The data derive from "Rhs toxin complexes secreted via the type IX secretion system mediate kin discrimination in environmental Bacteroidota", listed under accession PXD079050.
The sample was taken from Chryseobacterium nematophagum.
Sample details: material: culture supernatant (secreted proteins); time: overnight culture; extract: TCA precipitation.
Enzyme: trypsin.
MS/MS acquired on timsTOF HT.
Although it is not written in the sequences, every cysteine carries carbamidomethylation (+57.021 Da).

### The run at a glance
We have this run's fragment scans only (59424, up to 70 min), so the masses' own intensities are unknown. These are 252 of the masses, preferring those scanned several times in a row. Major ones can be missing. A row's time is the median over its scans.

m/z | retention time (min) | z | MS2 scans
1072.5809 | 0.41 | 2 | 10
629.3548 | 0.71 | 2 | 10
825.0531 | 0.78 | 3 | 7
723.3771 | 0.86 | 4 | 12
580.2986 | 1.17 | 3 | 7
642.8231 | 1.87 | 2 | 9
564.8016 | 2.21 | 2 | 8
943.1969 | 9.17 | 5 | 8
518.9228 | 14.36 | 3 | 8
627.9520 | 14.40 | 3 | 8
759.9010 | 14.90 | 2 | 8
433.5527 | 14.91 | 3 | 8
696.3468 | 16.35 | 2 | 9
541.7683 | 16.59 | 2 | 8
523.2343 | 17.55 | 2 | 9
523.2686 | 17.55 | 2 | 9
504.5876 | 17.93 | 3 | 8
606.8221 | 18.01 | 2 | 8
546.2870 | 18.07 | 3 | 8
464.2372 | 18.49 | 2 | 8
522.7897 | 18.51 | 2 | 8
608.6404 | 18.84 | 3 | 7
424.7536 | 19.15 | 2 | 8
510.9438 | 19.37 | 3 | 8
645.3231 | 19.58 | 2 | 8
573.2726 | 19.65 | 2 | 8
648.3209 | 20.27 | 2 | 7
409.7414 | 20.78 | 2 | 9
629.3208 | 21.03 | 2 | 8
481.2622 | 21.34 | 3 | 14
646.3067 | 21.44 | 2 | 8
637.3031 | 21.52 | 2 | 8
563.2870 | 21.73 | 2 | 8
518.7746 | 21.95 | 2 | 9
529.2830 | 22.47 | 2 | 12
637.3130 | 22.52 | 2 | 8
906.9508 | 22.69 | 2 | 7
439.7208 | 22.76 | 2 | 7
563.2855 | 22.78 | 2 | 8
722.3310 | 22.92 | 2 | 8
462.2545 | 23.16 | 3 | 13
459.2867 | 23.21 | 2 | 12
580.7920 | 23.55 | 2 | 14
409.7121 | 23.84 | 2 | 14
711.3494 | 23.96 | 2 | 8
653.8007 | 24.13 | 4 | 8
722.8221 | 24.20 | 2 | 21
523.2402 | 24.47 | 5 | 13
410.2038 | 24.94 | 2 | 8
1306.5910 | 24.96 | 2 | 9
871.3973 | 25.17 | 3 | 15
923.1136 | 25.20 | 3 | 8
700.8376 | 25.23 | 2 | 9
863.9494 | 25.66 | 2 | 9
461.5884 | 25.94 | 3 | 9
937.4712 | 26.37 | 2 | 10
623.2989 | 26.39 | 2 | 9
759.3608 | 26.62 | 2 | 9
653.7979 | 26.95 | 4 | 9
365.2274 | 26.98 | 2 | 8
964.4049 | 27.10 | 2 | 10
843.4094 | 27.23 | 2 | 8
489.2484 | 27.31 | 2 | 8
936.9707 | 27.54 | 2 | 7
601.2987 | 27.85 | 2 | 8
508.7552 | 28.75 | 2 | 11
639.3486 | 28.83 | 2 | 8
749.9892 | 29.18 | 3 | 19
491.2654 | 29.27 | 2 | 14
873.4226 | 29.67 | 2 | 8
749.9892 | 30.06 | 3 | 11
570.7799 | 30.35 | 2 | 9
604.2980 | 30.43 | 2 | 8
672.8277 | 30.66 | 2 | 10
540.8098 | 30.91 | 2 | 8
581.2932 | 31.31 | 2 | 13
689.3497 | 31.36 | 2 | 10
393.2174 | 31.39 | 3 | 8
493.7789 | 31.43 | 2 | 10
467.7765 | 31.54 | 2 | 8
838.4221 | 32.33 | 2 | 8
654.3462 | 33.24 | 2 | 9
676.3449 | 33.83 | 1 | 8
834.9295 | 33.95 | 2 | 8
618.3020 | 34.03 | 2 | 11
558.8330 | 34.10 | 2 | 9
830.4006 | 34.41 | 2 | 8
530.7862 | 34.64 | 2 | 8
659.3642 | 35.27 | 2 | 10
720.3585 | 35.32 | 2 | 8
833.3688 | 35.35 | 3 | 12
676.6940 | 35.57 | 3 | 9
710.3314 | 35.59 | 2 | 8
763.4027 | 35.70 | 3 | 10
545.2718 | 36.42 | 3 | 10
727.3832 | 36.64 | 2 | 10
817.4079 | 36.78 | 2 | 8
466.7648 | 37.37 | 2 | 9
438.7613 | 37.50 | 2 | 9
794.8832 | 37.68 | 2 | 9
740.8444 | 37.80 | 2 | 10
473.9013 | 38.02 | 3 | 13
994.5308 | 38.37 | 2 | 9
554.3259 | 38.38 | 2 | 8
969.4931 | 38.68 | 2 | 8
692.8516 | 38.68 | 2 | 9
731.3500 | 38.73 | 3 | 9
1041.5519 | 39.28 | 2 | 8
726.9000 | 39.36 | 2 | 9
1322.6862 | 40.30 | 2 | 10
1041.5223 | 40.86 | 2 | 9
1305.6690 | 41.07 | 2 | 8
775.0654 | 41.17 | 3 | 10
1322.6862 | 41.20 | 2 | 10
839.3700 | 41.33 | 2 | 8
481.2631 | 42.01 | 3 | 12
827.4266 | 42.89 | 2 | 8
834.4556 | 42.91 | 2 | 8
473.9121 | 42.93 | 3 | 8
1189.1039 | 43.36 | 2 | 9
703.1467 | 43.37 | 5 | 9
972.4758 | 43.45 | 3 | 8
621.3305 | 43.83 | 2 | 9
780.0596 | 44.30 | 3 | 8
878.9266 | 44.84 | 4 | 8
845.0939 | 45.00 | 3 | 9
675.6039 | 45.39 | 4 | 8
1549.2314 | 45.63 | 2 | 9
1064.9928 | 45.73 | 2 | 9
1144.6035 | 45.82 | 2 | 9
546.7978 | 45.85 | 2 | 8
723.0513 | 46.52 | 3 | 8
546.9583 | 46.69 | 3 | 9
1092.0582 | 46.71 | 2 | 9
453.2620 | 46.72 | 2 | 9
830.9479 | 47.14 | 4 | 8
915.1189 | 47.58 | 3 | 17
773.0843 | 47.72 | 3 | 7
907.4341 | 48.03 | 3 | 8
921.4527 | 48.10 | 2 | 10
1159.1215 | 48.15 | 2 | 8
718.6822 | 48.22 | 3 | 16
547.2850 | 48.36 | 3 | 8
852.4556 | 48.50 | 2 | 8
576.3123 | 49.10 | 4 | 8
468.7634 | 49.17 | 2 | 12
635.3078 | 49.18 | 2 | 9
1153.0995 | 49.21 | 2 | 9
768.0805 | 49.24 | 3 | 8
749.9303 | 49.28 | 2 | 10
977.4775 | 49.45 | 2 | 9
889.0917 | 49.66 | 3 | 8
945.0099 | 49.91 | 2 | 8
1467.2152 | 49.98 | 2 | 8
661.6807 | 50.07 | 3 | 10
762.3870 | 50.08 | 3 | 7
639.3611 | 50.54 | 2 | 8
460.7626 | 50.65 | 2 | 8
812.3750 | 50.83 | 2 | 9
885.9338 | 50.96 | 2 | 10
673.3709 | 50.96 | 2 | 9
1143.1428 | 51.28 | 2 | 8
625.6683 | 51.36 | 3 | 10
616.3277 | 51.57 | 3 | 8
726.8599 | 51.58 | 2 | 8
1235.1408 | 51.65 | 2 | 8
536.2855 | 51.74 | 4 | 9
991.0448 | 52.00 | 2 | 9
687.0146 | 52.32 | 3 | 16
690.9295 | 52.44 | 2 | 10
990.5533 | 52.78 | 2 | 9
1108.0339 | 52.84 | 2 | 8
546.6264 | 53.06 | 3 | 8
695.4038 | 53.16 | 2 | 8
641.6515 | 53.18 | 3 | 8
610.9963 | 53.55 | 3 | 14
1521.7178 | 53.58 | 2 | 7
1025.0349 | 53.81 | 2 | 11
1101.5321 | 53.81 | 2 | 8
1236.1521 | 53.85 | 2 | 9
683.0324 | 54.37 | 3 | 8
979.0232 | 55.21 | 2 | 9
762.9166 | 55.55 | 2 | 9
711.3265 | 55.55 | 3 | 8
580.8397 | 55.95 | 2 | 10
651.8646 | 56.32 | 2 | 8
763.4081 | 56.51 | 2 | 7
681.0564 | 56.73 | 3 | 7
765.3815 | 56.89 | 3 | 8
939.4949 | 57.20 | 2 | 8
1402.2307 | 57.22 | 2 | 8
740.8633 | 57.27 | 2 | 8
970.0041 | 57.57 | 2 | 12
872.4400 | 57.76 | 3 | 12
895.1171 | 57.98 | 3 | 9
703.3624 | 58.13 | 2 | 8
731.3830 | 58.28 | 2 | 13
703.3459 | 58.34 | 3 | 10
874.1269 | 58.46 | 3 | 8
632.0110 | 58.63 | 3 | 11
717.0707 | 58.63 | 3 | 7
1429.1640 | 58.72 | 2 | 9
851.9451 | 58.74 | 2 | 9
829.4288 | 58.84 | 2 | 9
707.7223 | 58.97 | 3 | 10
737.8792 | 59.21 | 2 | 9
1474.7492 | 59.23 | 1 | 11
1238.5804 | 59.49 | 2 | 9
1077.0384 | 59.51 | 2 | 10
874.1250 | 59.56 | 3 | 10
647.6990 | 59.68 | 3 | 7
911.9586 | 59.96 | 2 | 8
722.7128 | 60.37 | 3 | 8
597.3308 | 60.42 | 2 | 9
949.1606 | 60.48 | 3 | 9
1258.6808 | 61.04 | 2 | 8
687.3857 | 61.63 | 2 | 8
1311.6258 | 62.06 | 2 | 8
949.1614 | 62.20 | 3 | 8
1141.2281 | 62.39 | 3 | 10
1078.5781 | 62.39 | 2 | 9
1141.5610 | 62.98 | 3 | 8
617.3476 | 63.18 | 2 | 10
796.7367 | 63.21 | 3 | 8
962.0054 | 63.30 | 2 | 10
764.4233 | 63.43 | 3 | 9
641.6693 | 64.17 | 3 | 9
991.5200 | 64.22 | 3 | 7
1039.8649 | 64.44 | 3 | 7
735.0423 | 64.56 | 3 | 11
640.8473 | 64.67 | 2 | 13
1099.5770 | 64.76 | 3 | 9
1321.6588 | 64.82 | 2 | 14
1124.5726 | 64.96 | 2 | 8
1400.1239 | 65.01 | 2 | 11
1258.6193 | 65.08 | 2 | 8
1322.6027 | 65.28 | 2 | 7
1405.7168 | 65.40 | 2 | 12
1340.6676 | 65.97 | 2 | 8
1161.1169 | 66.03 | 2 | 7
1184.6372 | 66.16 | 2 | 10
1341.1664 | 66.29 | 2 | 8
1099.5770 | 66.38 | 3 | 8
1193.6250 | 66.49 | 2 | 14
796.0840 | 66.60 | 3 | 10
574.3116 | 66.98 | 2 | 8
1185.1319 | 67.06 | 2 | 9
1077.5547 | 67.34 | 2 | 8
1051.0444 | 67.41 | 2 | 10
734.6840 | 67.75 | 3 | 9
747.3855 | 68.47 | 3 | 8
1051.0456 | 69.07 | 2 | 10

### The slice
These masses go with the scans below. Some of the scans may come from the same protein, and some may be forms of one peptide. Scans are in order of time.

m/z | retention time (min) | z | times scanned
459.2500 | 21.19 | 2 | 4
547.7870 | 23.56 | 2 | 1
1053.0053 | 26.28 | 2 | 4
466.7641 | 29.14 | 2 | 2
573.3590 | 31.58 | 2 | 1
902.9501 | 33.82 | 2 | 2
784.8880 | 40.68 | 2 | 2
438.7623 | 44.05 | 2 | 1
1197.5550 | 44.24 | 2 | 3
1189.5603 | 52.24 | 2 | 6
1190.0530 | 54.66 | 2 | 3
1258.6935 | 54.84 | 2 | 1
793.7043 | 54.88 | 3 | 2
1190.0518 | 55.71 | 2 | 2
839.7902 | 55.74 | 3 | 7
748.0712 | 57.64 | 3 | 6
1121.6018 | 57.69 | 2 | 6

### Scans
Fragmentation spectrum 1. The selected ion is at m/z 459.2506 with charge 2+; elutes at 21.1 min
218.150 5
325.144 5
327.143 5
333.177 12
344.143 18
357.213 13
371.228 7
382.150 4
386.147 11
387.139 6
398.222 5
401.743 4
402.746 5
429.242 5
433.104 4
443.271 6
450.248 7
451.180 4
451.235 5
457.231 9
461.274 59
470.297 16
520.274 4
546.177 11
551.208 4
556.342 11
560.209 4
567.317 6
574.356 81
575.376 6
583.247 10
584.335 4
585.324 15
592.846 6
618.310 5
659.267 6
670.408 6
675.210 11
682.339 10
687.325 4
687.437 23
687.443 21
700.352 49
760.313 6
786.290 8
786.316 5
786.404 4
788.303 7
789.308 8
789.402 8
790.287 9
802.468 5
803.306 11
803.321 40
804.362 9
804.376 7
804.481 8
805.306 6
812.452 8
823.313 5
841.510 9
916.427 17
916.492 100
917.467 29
Likeliest peptide: DDLIKDAK
Confidence: high
Fragment assignments:
  218.150 y2
  333.177 y3
  344.143 b3
  357.213 internal IKD
  401.743 y7 2+
  450.248 precursor-H2O 2+
  457.231 b4
  461.274 y4
  470.297 internal DLIK
  556.342 y5-H2O
  567.317 b5-H2O
  574.356 y5
  585.324 b5
  670.408 y6-NH3
  682.339 b6-H2O
  687.443 y6
  700.352 b6
  802.468 y7

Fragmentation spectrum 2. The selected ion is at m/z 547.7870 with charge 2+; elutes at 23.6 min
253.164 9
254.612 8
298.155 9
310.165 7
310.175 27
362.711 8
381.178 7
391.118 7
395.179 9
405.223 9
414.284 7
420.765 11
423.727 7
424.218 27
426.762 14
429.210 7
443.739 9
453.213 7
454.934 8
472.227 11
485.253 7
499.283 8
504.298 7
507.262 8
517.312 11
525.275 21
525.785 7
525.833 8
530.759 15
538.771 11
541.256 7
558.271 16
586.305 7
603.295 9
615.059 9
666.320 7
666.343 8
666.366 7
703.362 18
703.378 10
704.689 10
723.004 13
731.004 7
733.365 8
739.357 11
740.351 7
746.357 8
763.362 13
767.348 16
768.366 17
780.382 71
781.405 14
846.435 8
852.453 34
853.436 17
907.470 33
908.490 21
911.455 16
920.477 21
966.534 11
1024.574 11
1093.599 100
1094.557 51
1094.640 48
Likeliest peptide: WKNELNYK
Confidence: high
Fragment assignments:
  298.155 b2-NH3
  310.175 y2
  424.218 y3
  538.771 precursor-H2O 2+
  558.271 b4
  666.343 y5
  763.362 y6-NH3
  768.366 b6-NH3
  780.382 y6
  908.490 y7
  1094.557 precursor

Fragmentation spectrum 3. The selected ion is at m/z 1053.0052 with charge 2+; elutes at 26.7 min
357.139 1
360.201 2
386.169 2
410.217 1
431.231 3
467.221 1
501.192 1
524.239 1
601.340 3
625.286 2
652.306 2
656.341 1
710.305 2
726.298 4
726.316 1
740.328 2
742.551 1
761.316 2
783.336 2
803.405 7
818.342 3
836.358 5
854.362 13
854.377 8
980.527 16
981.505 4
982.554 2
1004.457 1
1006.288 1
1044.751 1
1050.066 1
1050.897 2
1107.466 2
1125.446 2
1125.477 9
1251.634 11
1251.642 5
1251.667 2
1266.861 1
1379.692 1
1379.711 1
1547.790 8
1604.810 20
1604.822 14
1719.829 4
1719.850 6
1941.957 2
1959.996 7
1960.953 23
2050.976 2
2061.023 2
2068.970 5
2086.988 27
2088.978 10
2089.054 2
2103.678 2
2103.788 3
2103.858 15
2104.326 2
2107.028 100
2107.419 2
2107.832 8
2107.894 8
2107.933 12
Likeliest peptide: EQEHMAKFLHMAKDYAR
Confidence: low
Fragment assignments:
  524.239 y4
  726.298 b6
  836.358 b7-H2O
  854.377 b7
  1251.634 y10
  1379.711 y11

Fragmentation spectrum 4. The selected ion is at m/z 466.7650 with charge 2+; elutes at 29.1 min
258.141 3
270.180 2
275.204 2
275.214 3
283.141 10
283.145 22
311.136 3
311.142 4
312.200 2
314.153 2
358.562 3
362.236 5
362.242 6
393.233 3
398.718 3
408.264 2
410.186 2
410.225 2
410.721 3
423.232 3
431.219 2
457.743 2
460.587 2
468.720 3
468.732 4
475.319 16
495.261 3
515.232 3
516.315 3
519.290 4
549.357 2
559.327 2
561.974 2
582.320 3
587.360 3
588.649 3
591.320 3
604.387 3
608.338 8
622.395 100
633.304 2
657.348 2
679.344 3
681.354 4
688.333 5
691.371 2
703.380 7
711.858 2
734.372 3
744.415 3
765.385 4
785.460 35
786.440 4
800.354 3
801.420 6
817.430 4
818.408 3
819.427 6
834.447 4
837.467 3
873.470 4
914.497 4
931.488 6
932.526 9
Likeliest peptide: FYFISKK
Confidence: fairly high
Fragment assignments:
  275.204 y2
  283.145 a2
  311.142 b2
  362.242 y3
  393.233 y6 2+
  475.319 y4
  604.387 y5-H2O
  622.395 y5
  785.460 y6
  932.526 precursor

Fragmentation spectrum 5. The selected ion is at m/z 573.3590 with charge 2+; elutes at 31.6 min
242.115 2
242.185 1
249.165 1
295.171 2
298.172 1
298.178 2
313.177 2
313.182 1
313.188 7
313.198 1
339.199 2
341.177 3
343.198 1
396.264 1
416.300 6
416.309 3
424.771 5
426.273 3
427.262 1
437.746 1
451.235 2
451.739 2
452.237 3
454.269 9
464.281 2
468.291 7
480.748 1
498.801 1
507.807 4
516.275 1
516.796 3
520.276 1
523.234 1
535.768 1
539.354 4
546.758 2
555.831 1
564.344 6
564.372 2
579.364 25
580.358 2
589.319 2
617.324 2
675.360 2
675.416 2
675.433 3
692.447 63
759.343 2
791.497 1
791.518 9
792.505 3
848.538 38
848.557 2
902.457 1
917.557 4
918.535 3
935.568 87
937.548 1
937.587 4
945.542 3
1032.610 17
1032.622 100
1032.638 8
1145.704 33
Likeliest peptide: LPSGVIYIKR
Confidence: high
Fragment assignments:
  242.115 internal PSG
  298.178 b3
  396.264 y6 2+
  416.300 y3
  424.771 y7 2+
  426.273 a5
  454.269 b5
  468.291 y8 2+
  507.807 y9-H2O 2+
  564.344 precursor-H2O 2+
  579.364 y4
  675.416 y5-NH3
  692.447 y5
  791.518 y6
  848.538 y7
  917.557 y8-H2O
  918.535 y8-NH3
  935.568 y8
  1032.622 y9
  1145.704 precursor

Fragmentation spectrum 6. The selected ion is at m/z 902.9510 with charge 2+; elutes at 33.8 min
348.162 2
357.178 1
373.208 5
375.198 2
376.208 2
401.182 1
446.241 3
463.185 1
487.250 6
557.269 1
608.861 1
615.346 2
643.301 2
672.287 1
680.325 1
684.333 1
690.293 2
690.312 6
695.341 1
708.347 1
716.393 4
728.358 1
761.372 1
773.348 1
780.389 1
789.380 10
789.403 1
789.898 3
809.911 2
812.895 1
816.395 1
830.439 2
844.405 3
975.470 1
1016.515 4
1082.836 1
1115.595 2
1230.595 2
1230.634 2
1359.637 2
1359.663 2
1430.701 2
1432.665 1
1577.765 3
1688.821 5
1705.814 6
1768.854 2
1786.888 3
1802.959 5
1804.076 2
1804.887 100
Likeliest peptide: VQFAEDVWNTKNPEK
Confidence: high
Fragment assignments:
  373.208 y3
  375.198 b3
  401.182 internal DVW
  446.241 b4
  463.185 internal FAED
  487.250 y4
  557.269 b5-H2O
  615.346 y5
  672.287 b6-H2O
  680.325 y11 2+
  690.312 b6
  716.393 y6
  780.389 y13-H2O 2+
  789.380 b7
  830.439 y7
  844.405 y14-H2O 2+
  975.470 b8
  1016.515 y8
  1115.595 y9
  1230.595 y10
  1359.663 y11
  1430.701 y12
  1432.665 b12
  1577.765 y13
  1688.821 y14-NH3
  1705.814 y14
  1804.887 precursor

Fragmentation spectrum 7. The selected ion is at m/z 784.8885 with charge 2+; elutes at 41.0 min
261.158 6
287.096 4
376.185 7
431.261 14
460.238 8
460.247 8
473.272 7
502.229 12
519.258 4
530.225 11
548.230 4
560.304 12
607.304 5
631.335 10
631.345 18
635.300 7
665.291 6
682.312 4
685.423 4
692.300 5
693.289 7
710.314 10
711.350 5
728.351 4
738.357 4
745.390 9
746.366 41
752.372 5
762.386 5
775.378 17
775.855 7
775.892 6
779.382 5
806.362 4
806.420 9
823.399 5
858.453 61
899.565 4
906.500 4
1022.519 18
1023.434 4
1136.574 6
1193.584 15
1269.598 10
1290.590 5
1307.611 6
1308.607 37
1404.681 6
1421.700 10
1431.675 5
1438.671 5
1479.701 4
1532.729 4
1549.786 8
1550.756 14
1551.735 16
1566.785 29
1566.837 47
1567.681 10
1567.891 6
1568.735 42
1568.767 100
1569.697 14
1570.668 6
Likeliest peptide: FLDGNYLDAQ(deam)GNIK
Confidence: high
Fragment assignments:
  261.158 b2
  287.096 internal DGN
  376.185 b3
  431.261 y4
  530.225 b5-NH3
  560.304 y5
  631.345 y6
  692.300 b6-H2O
  693.289 b6-NH3
  710.314 b6
  711.350 y13 2+
  728.351 y7-H2O
  746.366 y7
  775.892 precursor-H2O 2+
  806.362 b7-NH3
  823.399 b7
  1022.519 y9
  1136.574 y10
  1193.584 y11
  1290.590 y12-H2O
  1308.607 y12
  1404.681 y13-NH3
  1421.700 y13
  1568.767 precursor

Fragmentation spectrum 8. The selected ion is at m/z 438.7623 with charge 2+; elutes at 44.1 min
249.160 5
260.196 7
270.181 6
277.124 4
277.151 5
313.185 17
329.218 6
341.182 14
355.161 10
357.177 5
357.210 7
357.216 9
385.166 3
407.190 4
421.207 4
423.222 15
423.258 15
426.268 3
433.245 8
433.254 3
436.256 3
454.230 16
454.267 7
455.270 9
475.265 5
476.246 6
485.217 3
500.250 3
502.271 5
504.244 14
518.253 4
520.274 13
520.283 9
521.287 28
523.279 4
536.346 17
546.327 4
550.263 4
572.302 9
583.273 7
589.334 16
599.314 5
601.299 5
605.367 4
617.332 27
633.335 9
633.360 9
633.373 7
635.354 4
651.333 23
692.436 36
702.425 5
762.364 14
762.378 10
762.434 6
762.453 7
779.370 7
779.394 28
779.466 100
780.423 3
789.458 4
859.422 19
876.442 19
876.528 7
Likeliest peptide: PSGVIYIK
Confidence: high
Fragment assignments:
  260.196 y2
  270.181 internal GVI
  313.185 a4
  341.182 b4
  357.216 internal SGVI
  423.258 y3
  433.245 internal GVIY
  436.256 b5-H2O
  454.267 b5
  536.346 y4
  589.334 a6
  599.314 b6-H2O
  617.332 b6
  692.436 y6
  762.434 y7-NH3
  779.466 y7

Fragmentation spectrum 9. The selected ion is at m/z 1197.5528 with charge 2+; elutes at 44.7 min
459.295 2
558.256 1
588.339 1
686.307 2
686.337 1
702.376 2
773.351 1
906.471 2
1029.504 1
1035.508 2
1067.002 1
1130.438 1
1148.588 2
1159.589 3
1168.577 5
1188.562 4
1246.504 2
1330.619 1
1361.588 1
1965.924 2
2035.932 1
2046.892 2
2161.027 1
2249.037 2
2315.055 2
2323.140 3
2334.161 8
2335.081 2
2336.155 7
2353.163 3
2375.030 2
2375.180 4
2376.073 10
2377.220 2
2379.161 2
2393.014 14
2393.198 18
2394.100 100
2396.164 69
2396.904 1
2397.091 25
Likeliest peptide: TDAAAQQSYYM(ox)IEGFNEALQK
Confidence: fairly high
Fragment assignments:
  459.295 y4
  558.256 b6
  588.339 y5
  686.307 b7
  702.376 y6
  773.351 b8
  906.471 y8
  1035.508 y9
  1148.588 y10
  1188.562 precursor-H2O 2+
  1246.504 b11
  2035.932 y17
  2161.027 y19-NH3
  2394.100 precursor

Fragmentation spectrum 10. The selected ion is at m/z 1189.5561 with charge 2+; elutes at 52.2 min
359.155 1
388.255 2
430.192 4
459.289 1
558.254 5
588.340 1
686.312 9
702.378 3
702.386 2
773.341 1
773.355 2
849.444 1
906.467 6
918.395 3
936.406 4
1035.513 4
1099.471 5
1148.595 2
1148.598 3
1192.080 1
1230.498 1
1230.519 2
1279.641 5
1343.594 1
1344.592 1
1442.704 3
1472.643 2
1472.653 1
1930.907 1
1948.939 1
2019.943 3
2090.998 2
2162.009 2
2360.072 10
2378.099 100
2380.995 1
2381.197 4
Against scan 9, the neutral mass is about 15.99 Da lighter. The peaks in common include that scan's b7, b8, y4, y5, y6, y8, y9 and y10. Moved by the same mass: scan 9's b11 to 1230.519, y17 to 2019.943.
Likeliest peptide: TDAAAQQSYYMIEGFNEALQK
Confidence: high
Fragment assignments:
  359.155 b4
  388.255 y3
  430.192 b5
  459.289 y4
  558.254 b6
  588.340 y5
  686.312 b7
  702.378 y6
  773.341 b8
  849.444 y7
  906.467 y8
  918.395 b9-H2O
  936.406 b9
  1035.513 y9
  1099.471 b10
  1148.595 y10
  1230.519 b11
  1279.641 y11
  1343.594 b12
  1344.592 b12 iso1
  1442.704 y12
  1472.643 b13
  1930.907 y16-H2O
  1948.939 y16
  2019.943 y17
  2090.998 y18
  2162.009 y19
  2378.099 precursor

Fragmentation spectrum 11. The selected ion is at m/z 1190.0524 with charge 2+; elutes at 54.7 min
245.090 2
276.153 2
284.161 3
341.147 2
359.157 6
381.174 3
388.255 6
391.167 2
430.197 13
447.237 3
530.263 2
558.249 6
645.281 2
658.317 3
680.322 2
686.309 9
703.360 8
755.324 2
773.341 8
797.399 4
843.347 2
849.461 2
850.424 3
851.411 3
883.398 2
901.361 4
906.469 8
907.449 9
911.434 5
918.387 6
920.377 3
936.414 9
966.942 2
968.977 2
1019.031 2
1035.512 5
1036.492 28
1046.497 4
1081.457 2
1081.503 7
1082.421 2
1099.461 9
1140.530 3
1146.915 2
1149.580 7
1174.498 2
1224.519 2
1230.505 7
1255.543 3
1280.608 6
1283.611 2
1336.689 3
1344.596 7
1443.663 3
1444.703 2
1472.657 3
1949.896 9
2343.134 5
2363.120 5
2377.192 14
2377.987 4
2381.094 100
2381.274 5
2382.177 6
Compared with scan 10, this peptide measures about 0.99 Da heavier. Recurring here: scan 10's b6, b7, b8, b9, b10, b11, b13 and y3. Shifted by that mass: scan 10's y6 to 703.360, y7 to 850.424, y8 to 907.449, y9 to 1036.492, y10 to 1149.580.
Likeliest peptide: TDAAAQQSYYMIEGFN(deam)EALQK
Confidence: medium
Could also be: TDAAAQQSYYMIEGFNEALQ(deam)K, very low
Positional isomers that this scan does not fully resolve.
Fragment assignments, taking the likeliest candidate:
  341.147 b4-H2O
  359.157 b4
  388.255 y3
  430.197 b5
  558.249 b6
  658.317 a7
  686.309 b7
  703.360 y6
  755.324 b8-H2O
  773.341 b8
  850.424 y7
  907.449 y8
  911.434 y15 2+
  918.387 b9-H2O
  936.414 b9
  966.942 y16-NH3 2+
  1036.492 y9
  1046.497 y18 2+
  1081.457 b10-H2O
  1099.461 b10
  1149.580 y10
  1230.505 b11
  1280.608 y11
  1443.663 y12
  1472.657 b13
  1949.896 y16

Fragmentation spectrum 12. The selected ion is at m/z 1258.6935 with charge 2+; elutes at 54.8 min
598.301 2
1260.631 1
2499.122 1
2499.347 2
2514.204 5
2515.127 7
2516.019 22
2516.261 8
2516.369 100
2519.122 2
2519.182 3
Likeliest peptide: FKAFDLPNGAPYNLQGVIIVPSR
Confidence: low
Fragment assignments:
  2516.369 precursor

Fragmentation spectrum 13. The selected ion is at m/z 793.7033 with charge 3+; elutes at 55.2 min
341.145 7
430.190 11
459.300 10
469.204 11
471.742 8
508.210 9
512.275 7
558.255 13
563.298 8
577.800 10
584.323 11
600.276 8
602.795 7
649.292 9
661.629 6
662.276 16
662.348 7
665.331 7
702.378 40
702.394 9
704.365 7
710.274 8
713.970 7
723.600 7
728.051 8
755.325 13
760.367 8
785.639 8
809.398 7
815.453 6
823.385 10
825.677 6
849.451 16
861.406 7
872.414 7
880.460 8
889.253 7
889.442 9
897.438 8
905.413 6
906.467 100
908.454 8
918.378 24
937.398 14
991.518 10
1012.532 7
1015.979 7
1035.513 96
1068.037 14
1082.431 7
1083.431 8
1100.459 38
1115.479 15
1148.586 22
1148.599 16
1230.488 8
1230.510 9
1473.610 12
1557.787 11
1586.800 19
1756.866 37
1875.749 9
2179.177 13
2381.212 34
Against scan 10, the neutral mass is about 0.99 Da heavier. Shared peaks include that scan's b5, b6, y4, y6, y7, y8, y9 and y10. Shifted by that mass: that scan's b9 to 937.398, b10 to 1100.459, b13 to 1473.610.
Likeliest peptide: TDAAAQQ(deam)SYYMIEGFNEALQK
Confidence: fairly high
Fragment assignments:
  341.145 b4-H2O
  430.190 b5
  459.300 y4
  508.210 internal QQ(deam)SY
  558.255 b6
  702.378 y6
  849.451 y7
  889.442 y8-NH3
  906.467 y8
  937.398 b9
  1035.513 y9
  1082.431 b10-H2O
  1083.431 b10-NH3
  1100.459 b10
  1148.599 y10
  1473.610 b13

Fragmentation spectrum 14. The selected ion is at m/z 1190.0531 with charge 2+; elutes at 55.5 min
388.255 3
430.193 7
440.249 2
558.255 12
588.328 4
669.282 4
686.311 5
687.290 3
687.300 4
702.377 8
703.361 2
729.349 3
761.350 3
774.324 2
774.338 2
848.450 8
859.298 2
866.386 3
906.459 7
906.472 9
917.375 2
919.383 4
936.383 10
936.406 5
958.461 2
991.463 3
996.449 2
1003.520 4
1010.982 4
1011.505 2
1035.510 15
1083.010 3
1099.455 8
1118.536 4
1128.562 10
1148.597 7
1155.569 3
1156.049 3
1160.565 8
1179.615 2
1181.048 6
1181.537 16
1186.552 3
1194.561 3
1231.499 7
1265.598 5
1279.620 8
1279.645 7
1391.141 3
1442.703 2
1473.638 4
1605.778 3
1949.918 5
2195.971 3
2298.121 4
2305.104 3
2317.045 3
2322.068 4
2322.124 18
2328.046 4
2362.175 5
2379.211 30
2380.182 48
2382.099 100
Same neutral mass as scan 13, at another charge and at about the same time. Shared peaks include that scan's b5, b6, b13, y6, y8, y9 and y10.
Likeliest peptide: TDAAAQQ(deam)SYYMIEGFNEALQK
Confidence: fairly high
Fragment assignments:
  388.255 y3
  430.193 b5
  558.255 b6
  588.328 y5
  669.282 b7-H2O
  687.290 b7
  702.377 y6
  774.324 b8
  906.472 y8
  919.383 b9-H2O
  1010.982 y17 2+
  1035.510 y9
  1148.597 y10
  1181.048 precursor-H2O 2+
  1181.537 precursor-NH3 2+
  1231.499 b11
  1279.645 y11
  1442.703 y12
  1473.638 b13
  1605.778 y13
  1949.918 y16

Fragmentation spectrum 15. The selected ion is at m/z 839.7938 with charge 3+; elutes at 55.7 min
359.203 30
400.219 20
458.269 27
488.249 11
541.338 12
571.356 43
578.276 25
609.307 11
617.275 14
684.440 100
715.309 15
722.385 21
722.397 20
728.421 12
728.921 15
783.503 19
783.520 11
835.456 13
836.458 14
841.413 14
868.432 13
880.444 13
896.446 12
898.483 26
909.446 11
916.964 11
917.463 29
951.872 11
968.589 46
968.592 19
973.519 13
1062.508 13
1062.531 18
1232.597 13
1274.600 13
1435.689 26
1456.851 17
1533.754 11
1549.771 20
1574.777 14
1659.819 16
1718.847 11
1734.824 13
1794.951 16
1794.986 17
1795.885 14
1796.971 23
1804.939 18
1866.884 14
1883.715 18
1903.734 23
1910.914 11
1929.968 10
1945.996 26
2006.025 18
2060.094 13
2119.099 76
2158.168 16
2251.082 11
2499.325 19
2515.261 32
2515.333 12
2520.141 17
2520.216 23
Likeliest peptide: FKAFDLPN(deam)GAPYNLQGVIIVPSR
Confidence: fairly high
Fragment assignments:
  359.203 y3
  458.269 y4
  488.249 internal PYNL
  541.338 y10 2+
  571.356 y5
  609.307 b5
  684.440 y6
  722.385 b6
  728.421 y13 2+
  728.921 y13 2+ iso1
  783.503 y7
  898.483 y17 2+
  917.463 b17 2+
  968.589 y9
  1062.531 b10
  1549.771 b14
  1659.819 b15-H2O
  1734.824 b16
  1929.968 b18-NH3
  2060.094 b19

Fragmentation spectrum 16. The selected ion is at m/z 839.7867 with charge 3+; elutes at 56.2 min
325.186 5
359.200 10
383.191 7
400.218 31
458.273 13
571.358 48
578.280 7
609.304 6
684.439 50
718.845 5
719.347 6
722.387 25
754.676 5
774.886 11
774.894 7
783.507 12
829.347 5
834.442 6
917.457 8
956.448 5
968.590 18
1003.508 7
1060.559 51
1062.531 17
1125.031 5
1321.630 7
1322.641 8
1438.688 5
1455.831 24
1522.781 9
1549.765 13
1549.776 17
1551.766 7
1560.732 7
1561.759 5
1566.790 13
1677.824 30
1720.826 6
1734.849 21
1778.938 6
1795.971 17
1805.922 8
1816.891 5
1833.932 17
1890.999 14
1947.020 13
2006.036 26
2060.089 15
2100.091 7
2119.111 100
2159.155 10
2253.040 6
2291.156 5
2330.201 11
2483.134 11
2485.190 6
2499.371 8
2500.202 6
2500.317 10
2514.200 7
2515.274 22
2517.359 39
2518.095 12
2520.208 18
Same precursor as scan 15 and at about the same time. Shared peaks include that scan's b17 2+, b19, y3, y4, y5, y6, y7 and y9.
Likeliest peptide: FKAFDLPN(deam)GAPYNLQGVIIVPSR
Confidence: fairly high
Fragment assignments:
  359.200 y3
  383.191 internal LPN(deam)G
  458.273 y4
  571.358 y5
  609.304 b5
  684.439 y6
  718.845 b13 2+
  719.347 b13 2+ iso1
  722.387 b6
  783.507 y7
  917.457 b17 2+
  968.590 y9
  1062.531 b10
  1322.641 b12
  1455.831 y13
  1549.765 b14
  1677.824 b15
  1734.849 b16
  1778.938 y17-NH3
  1795.971 y17
  1805.922 a17
  1816.891 b17-NH3
  1833.932 b17
  1947.020 b18
  2060.089 b19
  2159.155 b20
  2517.359 precursor

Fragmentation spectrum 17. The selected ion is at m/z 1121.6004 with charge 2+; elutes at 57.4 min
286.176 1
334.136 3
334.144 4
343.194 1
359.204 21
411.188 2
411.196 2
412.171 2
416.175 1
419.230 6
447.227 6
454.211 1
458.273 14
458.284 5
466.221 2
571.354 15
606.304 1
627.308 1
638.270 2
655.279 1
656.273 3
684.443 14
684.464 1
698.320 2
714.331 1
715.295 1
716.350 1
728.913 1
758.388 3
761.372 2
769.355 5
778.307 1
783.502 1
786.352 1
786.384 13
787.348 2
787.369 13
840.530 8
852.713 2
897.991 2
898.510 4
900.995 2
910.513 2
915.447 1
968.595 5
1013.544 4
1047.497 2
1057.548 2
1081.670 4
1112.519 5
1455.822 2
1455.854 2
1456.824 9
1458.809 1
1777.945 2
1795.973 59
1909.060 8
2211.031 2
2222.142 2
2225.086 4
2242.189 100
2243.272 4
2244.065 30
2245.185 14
Relative to scan 16, this peptide measures about 275.15 Da lighter. Shared peaks include scan 16's y3, y4, y5, y6, y7, y9 and y17. Moved by the same mass: that scan's b6 to 447.227 (b4 here).
Likeliest peptide: AFDLPNGAPYN(deam)LQGVIIVPSR
Confidence: medium
Could also be: AFDLPN(deam)GAPYNLQGVIIVPSR, very low
Positional isomers that this scan does not fully resolve.
Fragment assignments, taking the likeliest candidate:
  334.136 b3
  359.204 y3
  419.230 a4
  447.227 b4
  458.273 y4
  571.354 y5
  684.443 y6
  698.320 b7-NH3
  728.913 y13 2+
  758.388 a8
  769.355 b8-NH3
  783.502 y7
  786.384 b8
  840.530 y8
  968.595 y9
  1081.670 y10
  1456.824 y13
  1777.945 y17-H2O
  1795.973 y17
  1909.060 y18
  2242.189 precursor

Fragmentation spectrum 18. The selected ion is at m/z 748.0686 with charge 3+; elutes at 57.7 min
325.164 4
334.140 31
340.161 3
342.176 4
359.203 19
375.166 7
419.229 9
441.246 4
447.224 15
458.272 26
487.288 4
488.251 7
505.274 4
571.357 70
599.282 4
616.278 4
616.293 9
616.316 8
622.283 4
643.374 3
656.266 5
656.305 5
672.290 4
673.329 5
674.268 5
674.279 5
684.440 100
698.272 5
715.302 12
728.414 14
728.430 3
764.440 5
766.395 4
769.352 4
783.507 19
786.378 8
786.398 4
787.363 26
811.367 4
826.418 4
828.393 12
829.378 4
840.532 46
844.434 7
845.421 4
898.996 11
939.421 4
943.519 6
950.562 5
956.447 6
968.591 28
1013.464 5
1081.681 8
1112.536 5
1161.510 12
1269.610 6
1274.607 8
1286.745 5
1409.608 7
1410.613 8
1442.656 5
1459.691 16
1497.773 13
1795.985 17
Compared with scan 16, this peptide measures about 275.15 Da lighter. Recurring here: that scan's y3, y4, y5, y6, y7, y9 and y17. Shifted by that mass: scan 16's b6 to 447.224 (b4 here), b10 to 787.363 (b8 here), b14 to 1274.607 (b12 here), b16 to 1459.691 (b14 here).
Likeliest peptide: AFDLPN(deam)GAPYNLQGVIIVPSR
Confidence: fairly high
Fragment assignments:
  334.140 b3
  342.176 y3-NH3
  359.203 y3
  375.166 internal PYN
  419.229 a4
  441.246 y4-NH3
  447.224 b4
  458.272 y4
  488.251 internal PYNL
  571.357 y5
  673.329 internal PYNLQG
  684.440 y6
  728.414 y13 2+
  769.352 b8-H2O
  783.507 y7
  787.363 b8
  840.532 y8
  968.591 y9
  1081.681 y10
  1274.607 b12
  1442.656 b14-NH3
  1459.691 b14
  1795.985 y17

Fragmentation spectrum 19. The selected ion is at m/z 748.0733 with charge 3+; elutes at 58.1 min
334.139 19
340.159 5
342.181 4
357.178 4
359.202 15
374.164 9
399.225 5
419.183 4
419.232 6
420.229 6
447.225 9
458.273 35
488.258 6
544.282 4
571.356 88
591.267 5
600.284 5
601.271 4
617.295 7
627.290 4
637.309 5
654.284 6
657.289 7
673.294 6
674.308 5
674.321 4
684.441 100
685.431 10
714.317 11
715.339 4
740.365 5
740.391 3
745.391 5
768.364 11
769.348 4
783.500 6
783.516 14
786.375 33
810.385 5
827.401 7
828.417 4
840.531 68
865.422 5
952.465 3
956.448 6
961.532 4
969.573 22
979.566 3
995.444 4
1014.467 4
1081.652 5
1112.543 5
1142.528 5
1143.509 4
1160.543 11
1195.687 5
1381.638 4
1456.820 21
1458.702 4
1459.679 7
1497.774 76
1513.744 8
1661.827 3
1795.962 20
Same precursor as scan 18 and at about the same time. A modification may sit on another residue here, which would move the fragments between the two sites. The peaks in common include scan 18's b14, y3, y4, y5, y6, y7, y8 and y17.
Likeliest peptide: AFDLPNGAPYNLQ(deam)GVIIVPSR
Confidence: high
Fragment assignments:
  334.139 b3
  340.159 internal PNGA
  342.181 y3-NH3
  357.178 internal NLQ(deam)
  359.202 y3
  399.225 internal LQ(deam)GV
  419.232 a4
  447.225 b4
  458.273 y4
  544.282 b5
  571.356 y5
  617.295 internal PYNLQ(deam)
  684.441 y6
  715.339 b7
  768.364 b8-H2O
  769.348 b8-NH3
  783.516 y7
  786.375 b8
  840.531 y8
  865.422 b9-H2O
  969.573 y9
  1142.528 b11-H2O
  1143.509 b11-NH3
  1160.543 b11
  1456.820 y13
  1459.679 b14
  1795.962 y17

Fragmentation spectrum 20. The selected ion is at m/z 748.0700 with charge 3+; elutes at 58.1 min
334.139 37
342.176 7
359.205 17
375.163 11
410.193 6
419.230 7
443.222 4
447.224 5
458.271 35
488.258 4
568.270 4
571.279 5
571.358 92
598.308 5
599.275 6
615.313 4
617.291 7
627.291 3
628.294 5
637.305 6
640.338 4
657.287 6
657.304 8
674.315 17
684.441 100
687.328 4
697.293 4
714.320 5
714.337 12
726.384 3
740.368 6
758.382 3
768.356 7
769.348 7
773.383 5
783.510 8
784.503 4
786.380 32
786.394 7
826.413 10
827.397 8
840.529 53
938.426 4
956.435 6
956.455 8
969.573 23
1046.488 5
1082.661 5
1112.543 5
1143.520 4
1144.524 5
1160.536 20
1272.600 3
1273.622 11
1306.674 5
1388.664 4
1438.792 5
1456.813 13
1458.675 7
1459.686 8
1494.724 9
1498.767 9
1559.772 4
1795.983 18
Same precursor as scan 18 and at about the same time. A modification may sit on another residue here, which would move the fragments between the two sites. The peaks in common include scan 18's b14, y3, y4, y5, y6, y7, y8 and y17.
Likeliest peptide: AFDLPNGAPYNLQ(deam)GVIIVPSR
Confidence: high
Fragment assignments:
  334.139 b3
  342.176 y3-NH3
  359.205 y3
  419.230 a4
  447.224 b4
  458.271 y4
  571.358 y5
  617.291 internal PYNLQ(deam)
  674.315 internal PYNLQ(deam)G
  684.441 y6
  758.382 a8
  769.348 b8-NH3
  783.510 y7
  786.380 b8
  840.529 y8
  969.573 y9
  1046.488 b10
  1082.661 y10
  1143.520 b11-NH3
  1144.524 b11-NH3 iso1
  1160.536 b11
  1273.622 b12
  1438.792 y13-H2O
  1456.813 y13
  1459.686 b14
  1795.983 y17

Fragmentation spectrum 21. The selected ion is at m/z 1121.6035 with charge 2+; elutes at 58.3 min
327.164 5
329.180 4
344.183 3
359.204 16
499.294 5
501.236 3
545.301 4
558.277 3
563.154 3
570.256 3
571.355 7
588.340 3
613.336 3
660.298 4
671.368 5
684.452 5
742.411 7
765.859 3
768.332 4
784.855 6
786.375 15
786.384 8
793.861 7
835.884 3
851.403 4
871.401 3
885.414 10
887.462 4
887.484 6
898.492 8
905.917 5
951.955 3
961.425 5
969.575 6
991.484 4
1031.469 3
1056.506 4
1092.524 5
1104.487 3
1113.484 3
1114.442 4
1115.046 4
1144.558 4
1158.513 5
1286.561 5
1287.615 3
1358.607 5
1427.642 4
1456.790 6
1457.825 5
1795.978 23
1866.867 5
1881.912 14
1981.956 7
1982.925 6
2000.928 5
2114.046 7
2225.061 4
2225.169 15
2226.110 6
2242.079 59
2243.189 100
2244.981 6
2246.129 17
The same neutral mass as scan 20, in a different charge state and at about the same time. Recurring here: scan 20's b8, y3, y5, y6, y9, y13 and y17.
Likeliest peptide: AFDLPNGAPYNLQ(deam)GVIIVPSR
Confidence: medium
Fragment assignments:
  359.204 y3
  571.355 y5
  671.368 y12-H2O 2+
  684.452 y6
  786.375 b8
  898.492 y17 2+
  969.575 y9
  1456.790 y13
  1795.978 y17

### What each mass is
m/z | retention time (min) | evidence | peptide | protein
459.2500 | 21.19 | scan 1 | DDLIKDAK | Uncharacterized protein (A0A3M7LAF3)
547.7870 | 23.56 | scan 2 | WKNELNYK | Nuclear transport factor 2 family protein (A0A3M7L8C2)
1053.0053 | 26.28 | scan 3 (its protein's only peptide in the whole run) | EQEHMAKFLHMAKDYAR (uncertain) | xylA, if the peptide is right (rests on one peptide)
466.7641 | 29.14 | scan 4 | FYFISKK | Uncharacterized protein (A0A3M7LAF3)
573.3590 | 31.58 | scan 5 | LPSGVIYIKR | Uncharacterized protein (A0A3M7LAF3)
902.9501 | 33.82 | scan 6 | VQFAEDVWNTKNPEK | Nuclear transport factor 2 family protein (A0A3M7L8C2)
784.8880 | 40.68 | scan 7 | FLDGNYLDAQ(deam)GNIK | Uncharacterized protein (A0A3M7LAF3)
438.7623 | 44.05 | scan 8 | PSGVIYIK | Uncharacterized protein (A0A3M7LAF3)
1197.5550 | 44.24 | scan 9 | TDAAAQQSYYM(ox)IEGFNEALQK | Uncharacterized protein (A0A3M7LAF3)
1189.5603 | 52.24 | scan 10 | TDAAAQQSYYMIEGFNEALQK | Uncharacterized protein (A0A3M7LAF3)
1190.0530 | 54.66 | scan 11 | TDAAAQQSYYMIEGFN(deam)EALQK (site uncertain) | Uncharacterized protein (A0A3M7LAF3)
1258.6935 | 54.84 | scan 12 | FKAFDLPNGAPYNLQGVIIVPSR (uncertain) | Uncharacterized protein (A0A3M7LAF3), if the peptide is right
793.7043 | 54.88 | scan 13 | TDAAAQQ(deam)SYYMIEGFNEALQK | Uncharacterized protein (A0A3M7LAF3)
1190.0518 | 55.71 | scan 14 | TDAAAQQ(deam)SYYMIEGFNEALQK | Uncharacterized protein (A0A3M7LAF3)
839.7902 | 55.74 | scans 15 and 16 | FKAFDLPN(deam)GAPYNLQGVIIVPSR | Uncharacterized protein (A0A3M7LAF3)
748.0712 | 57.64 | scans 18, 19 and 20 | AFDLPNGAPYNLQ(deam)GVIIVPSR | Uncharacterized protein (A0A3M7LAF3)
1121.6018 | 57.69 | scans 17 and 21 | AFDLPNGAPYN(deam)LQGVIIVPSR (site uncertain) | Uncharacterized protein (A0A3M7LAF3)

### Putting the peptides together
- Scans 1, 4, 5, 7, 8, 9, 10, 11, 13, 14, 15, 16, 17, 18, 19 and 20: 8 peptides of Uncharacterized protein (D1632_15750, A0A3M7LAF3). These scans cover residues 47-60, 83-92 and 159-217 of its 251 residues. Scans 12 and 21 may belong here too.
- Scans 2 and 6: 2 peptides of Nuclear transport factor 2 family protein (D1632_15620, A0A3M7L8C2). These scans cover residues 19-33 and 65-72 of its 138 residues.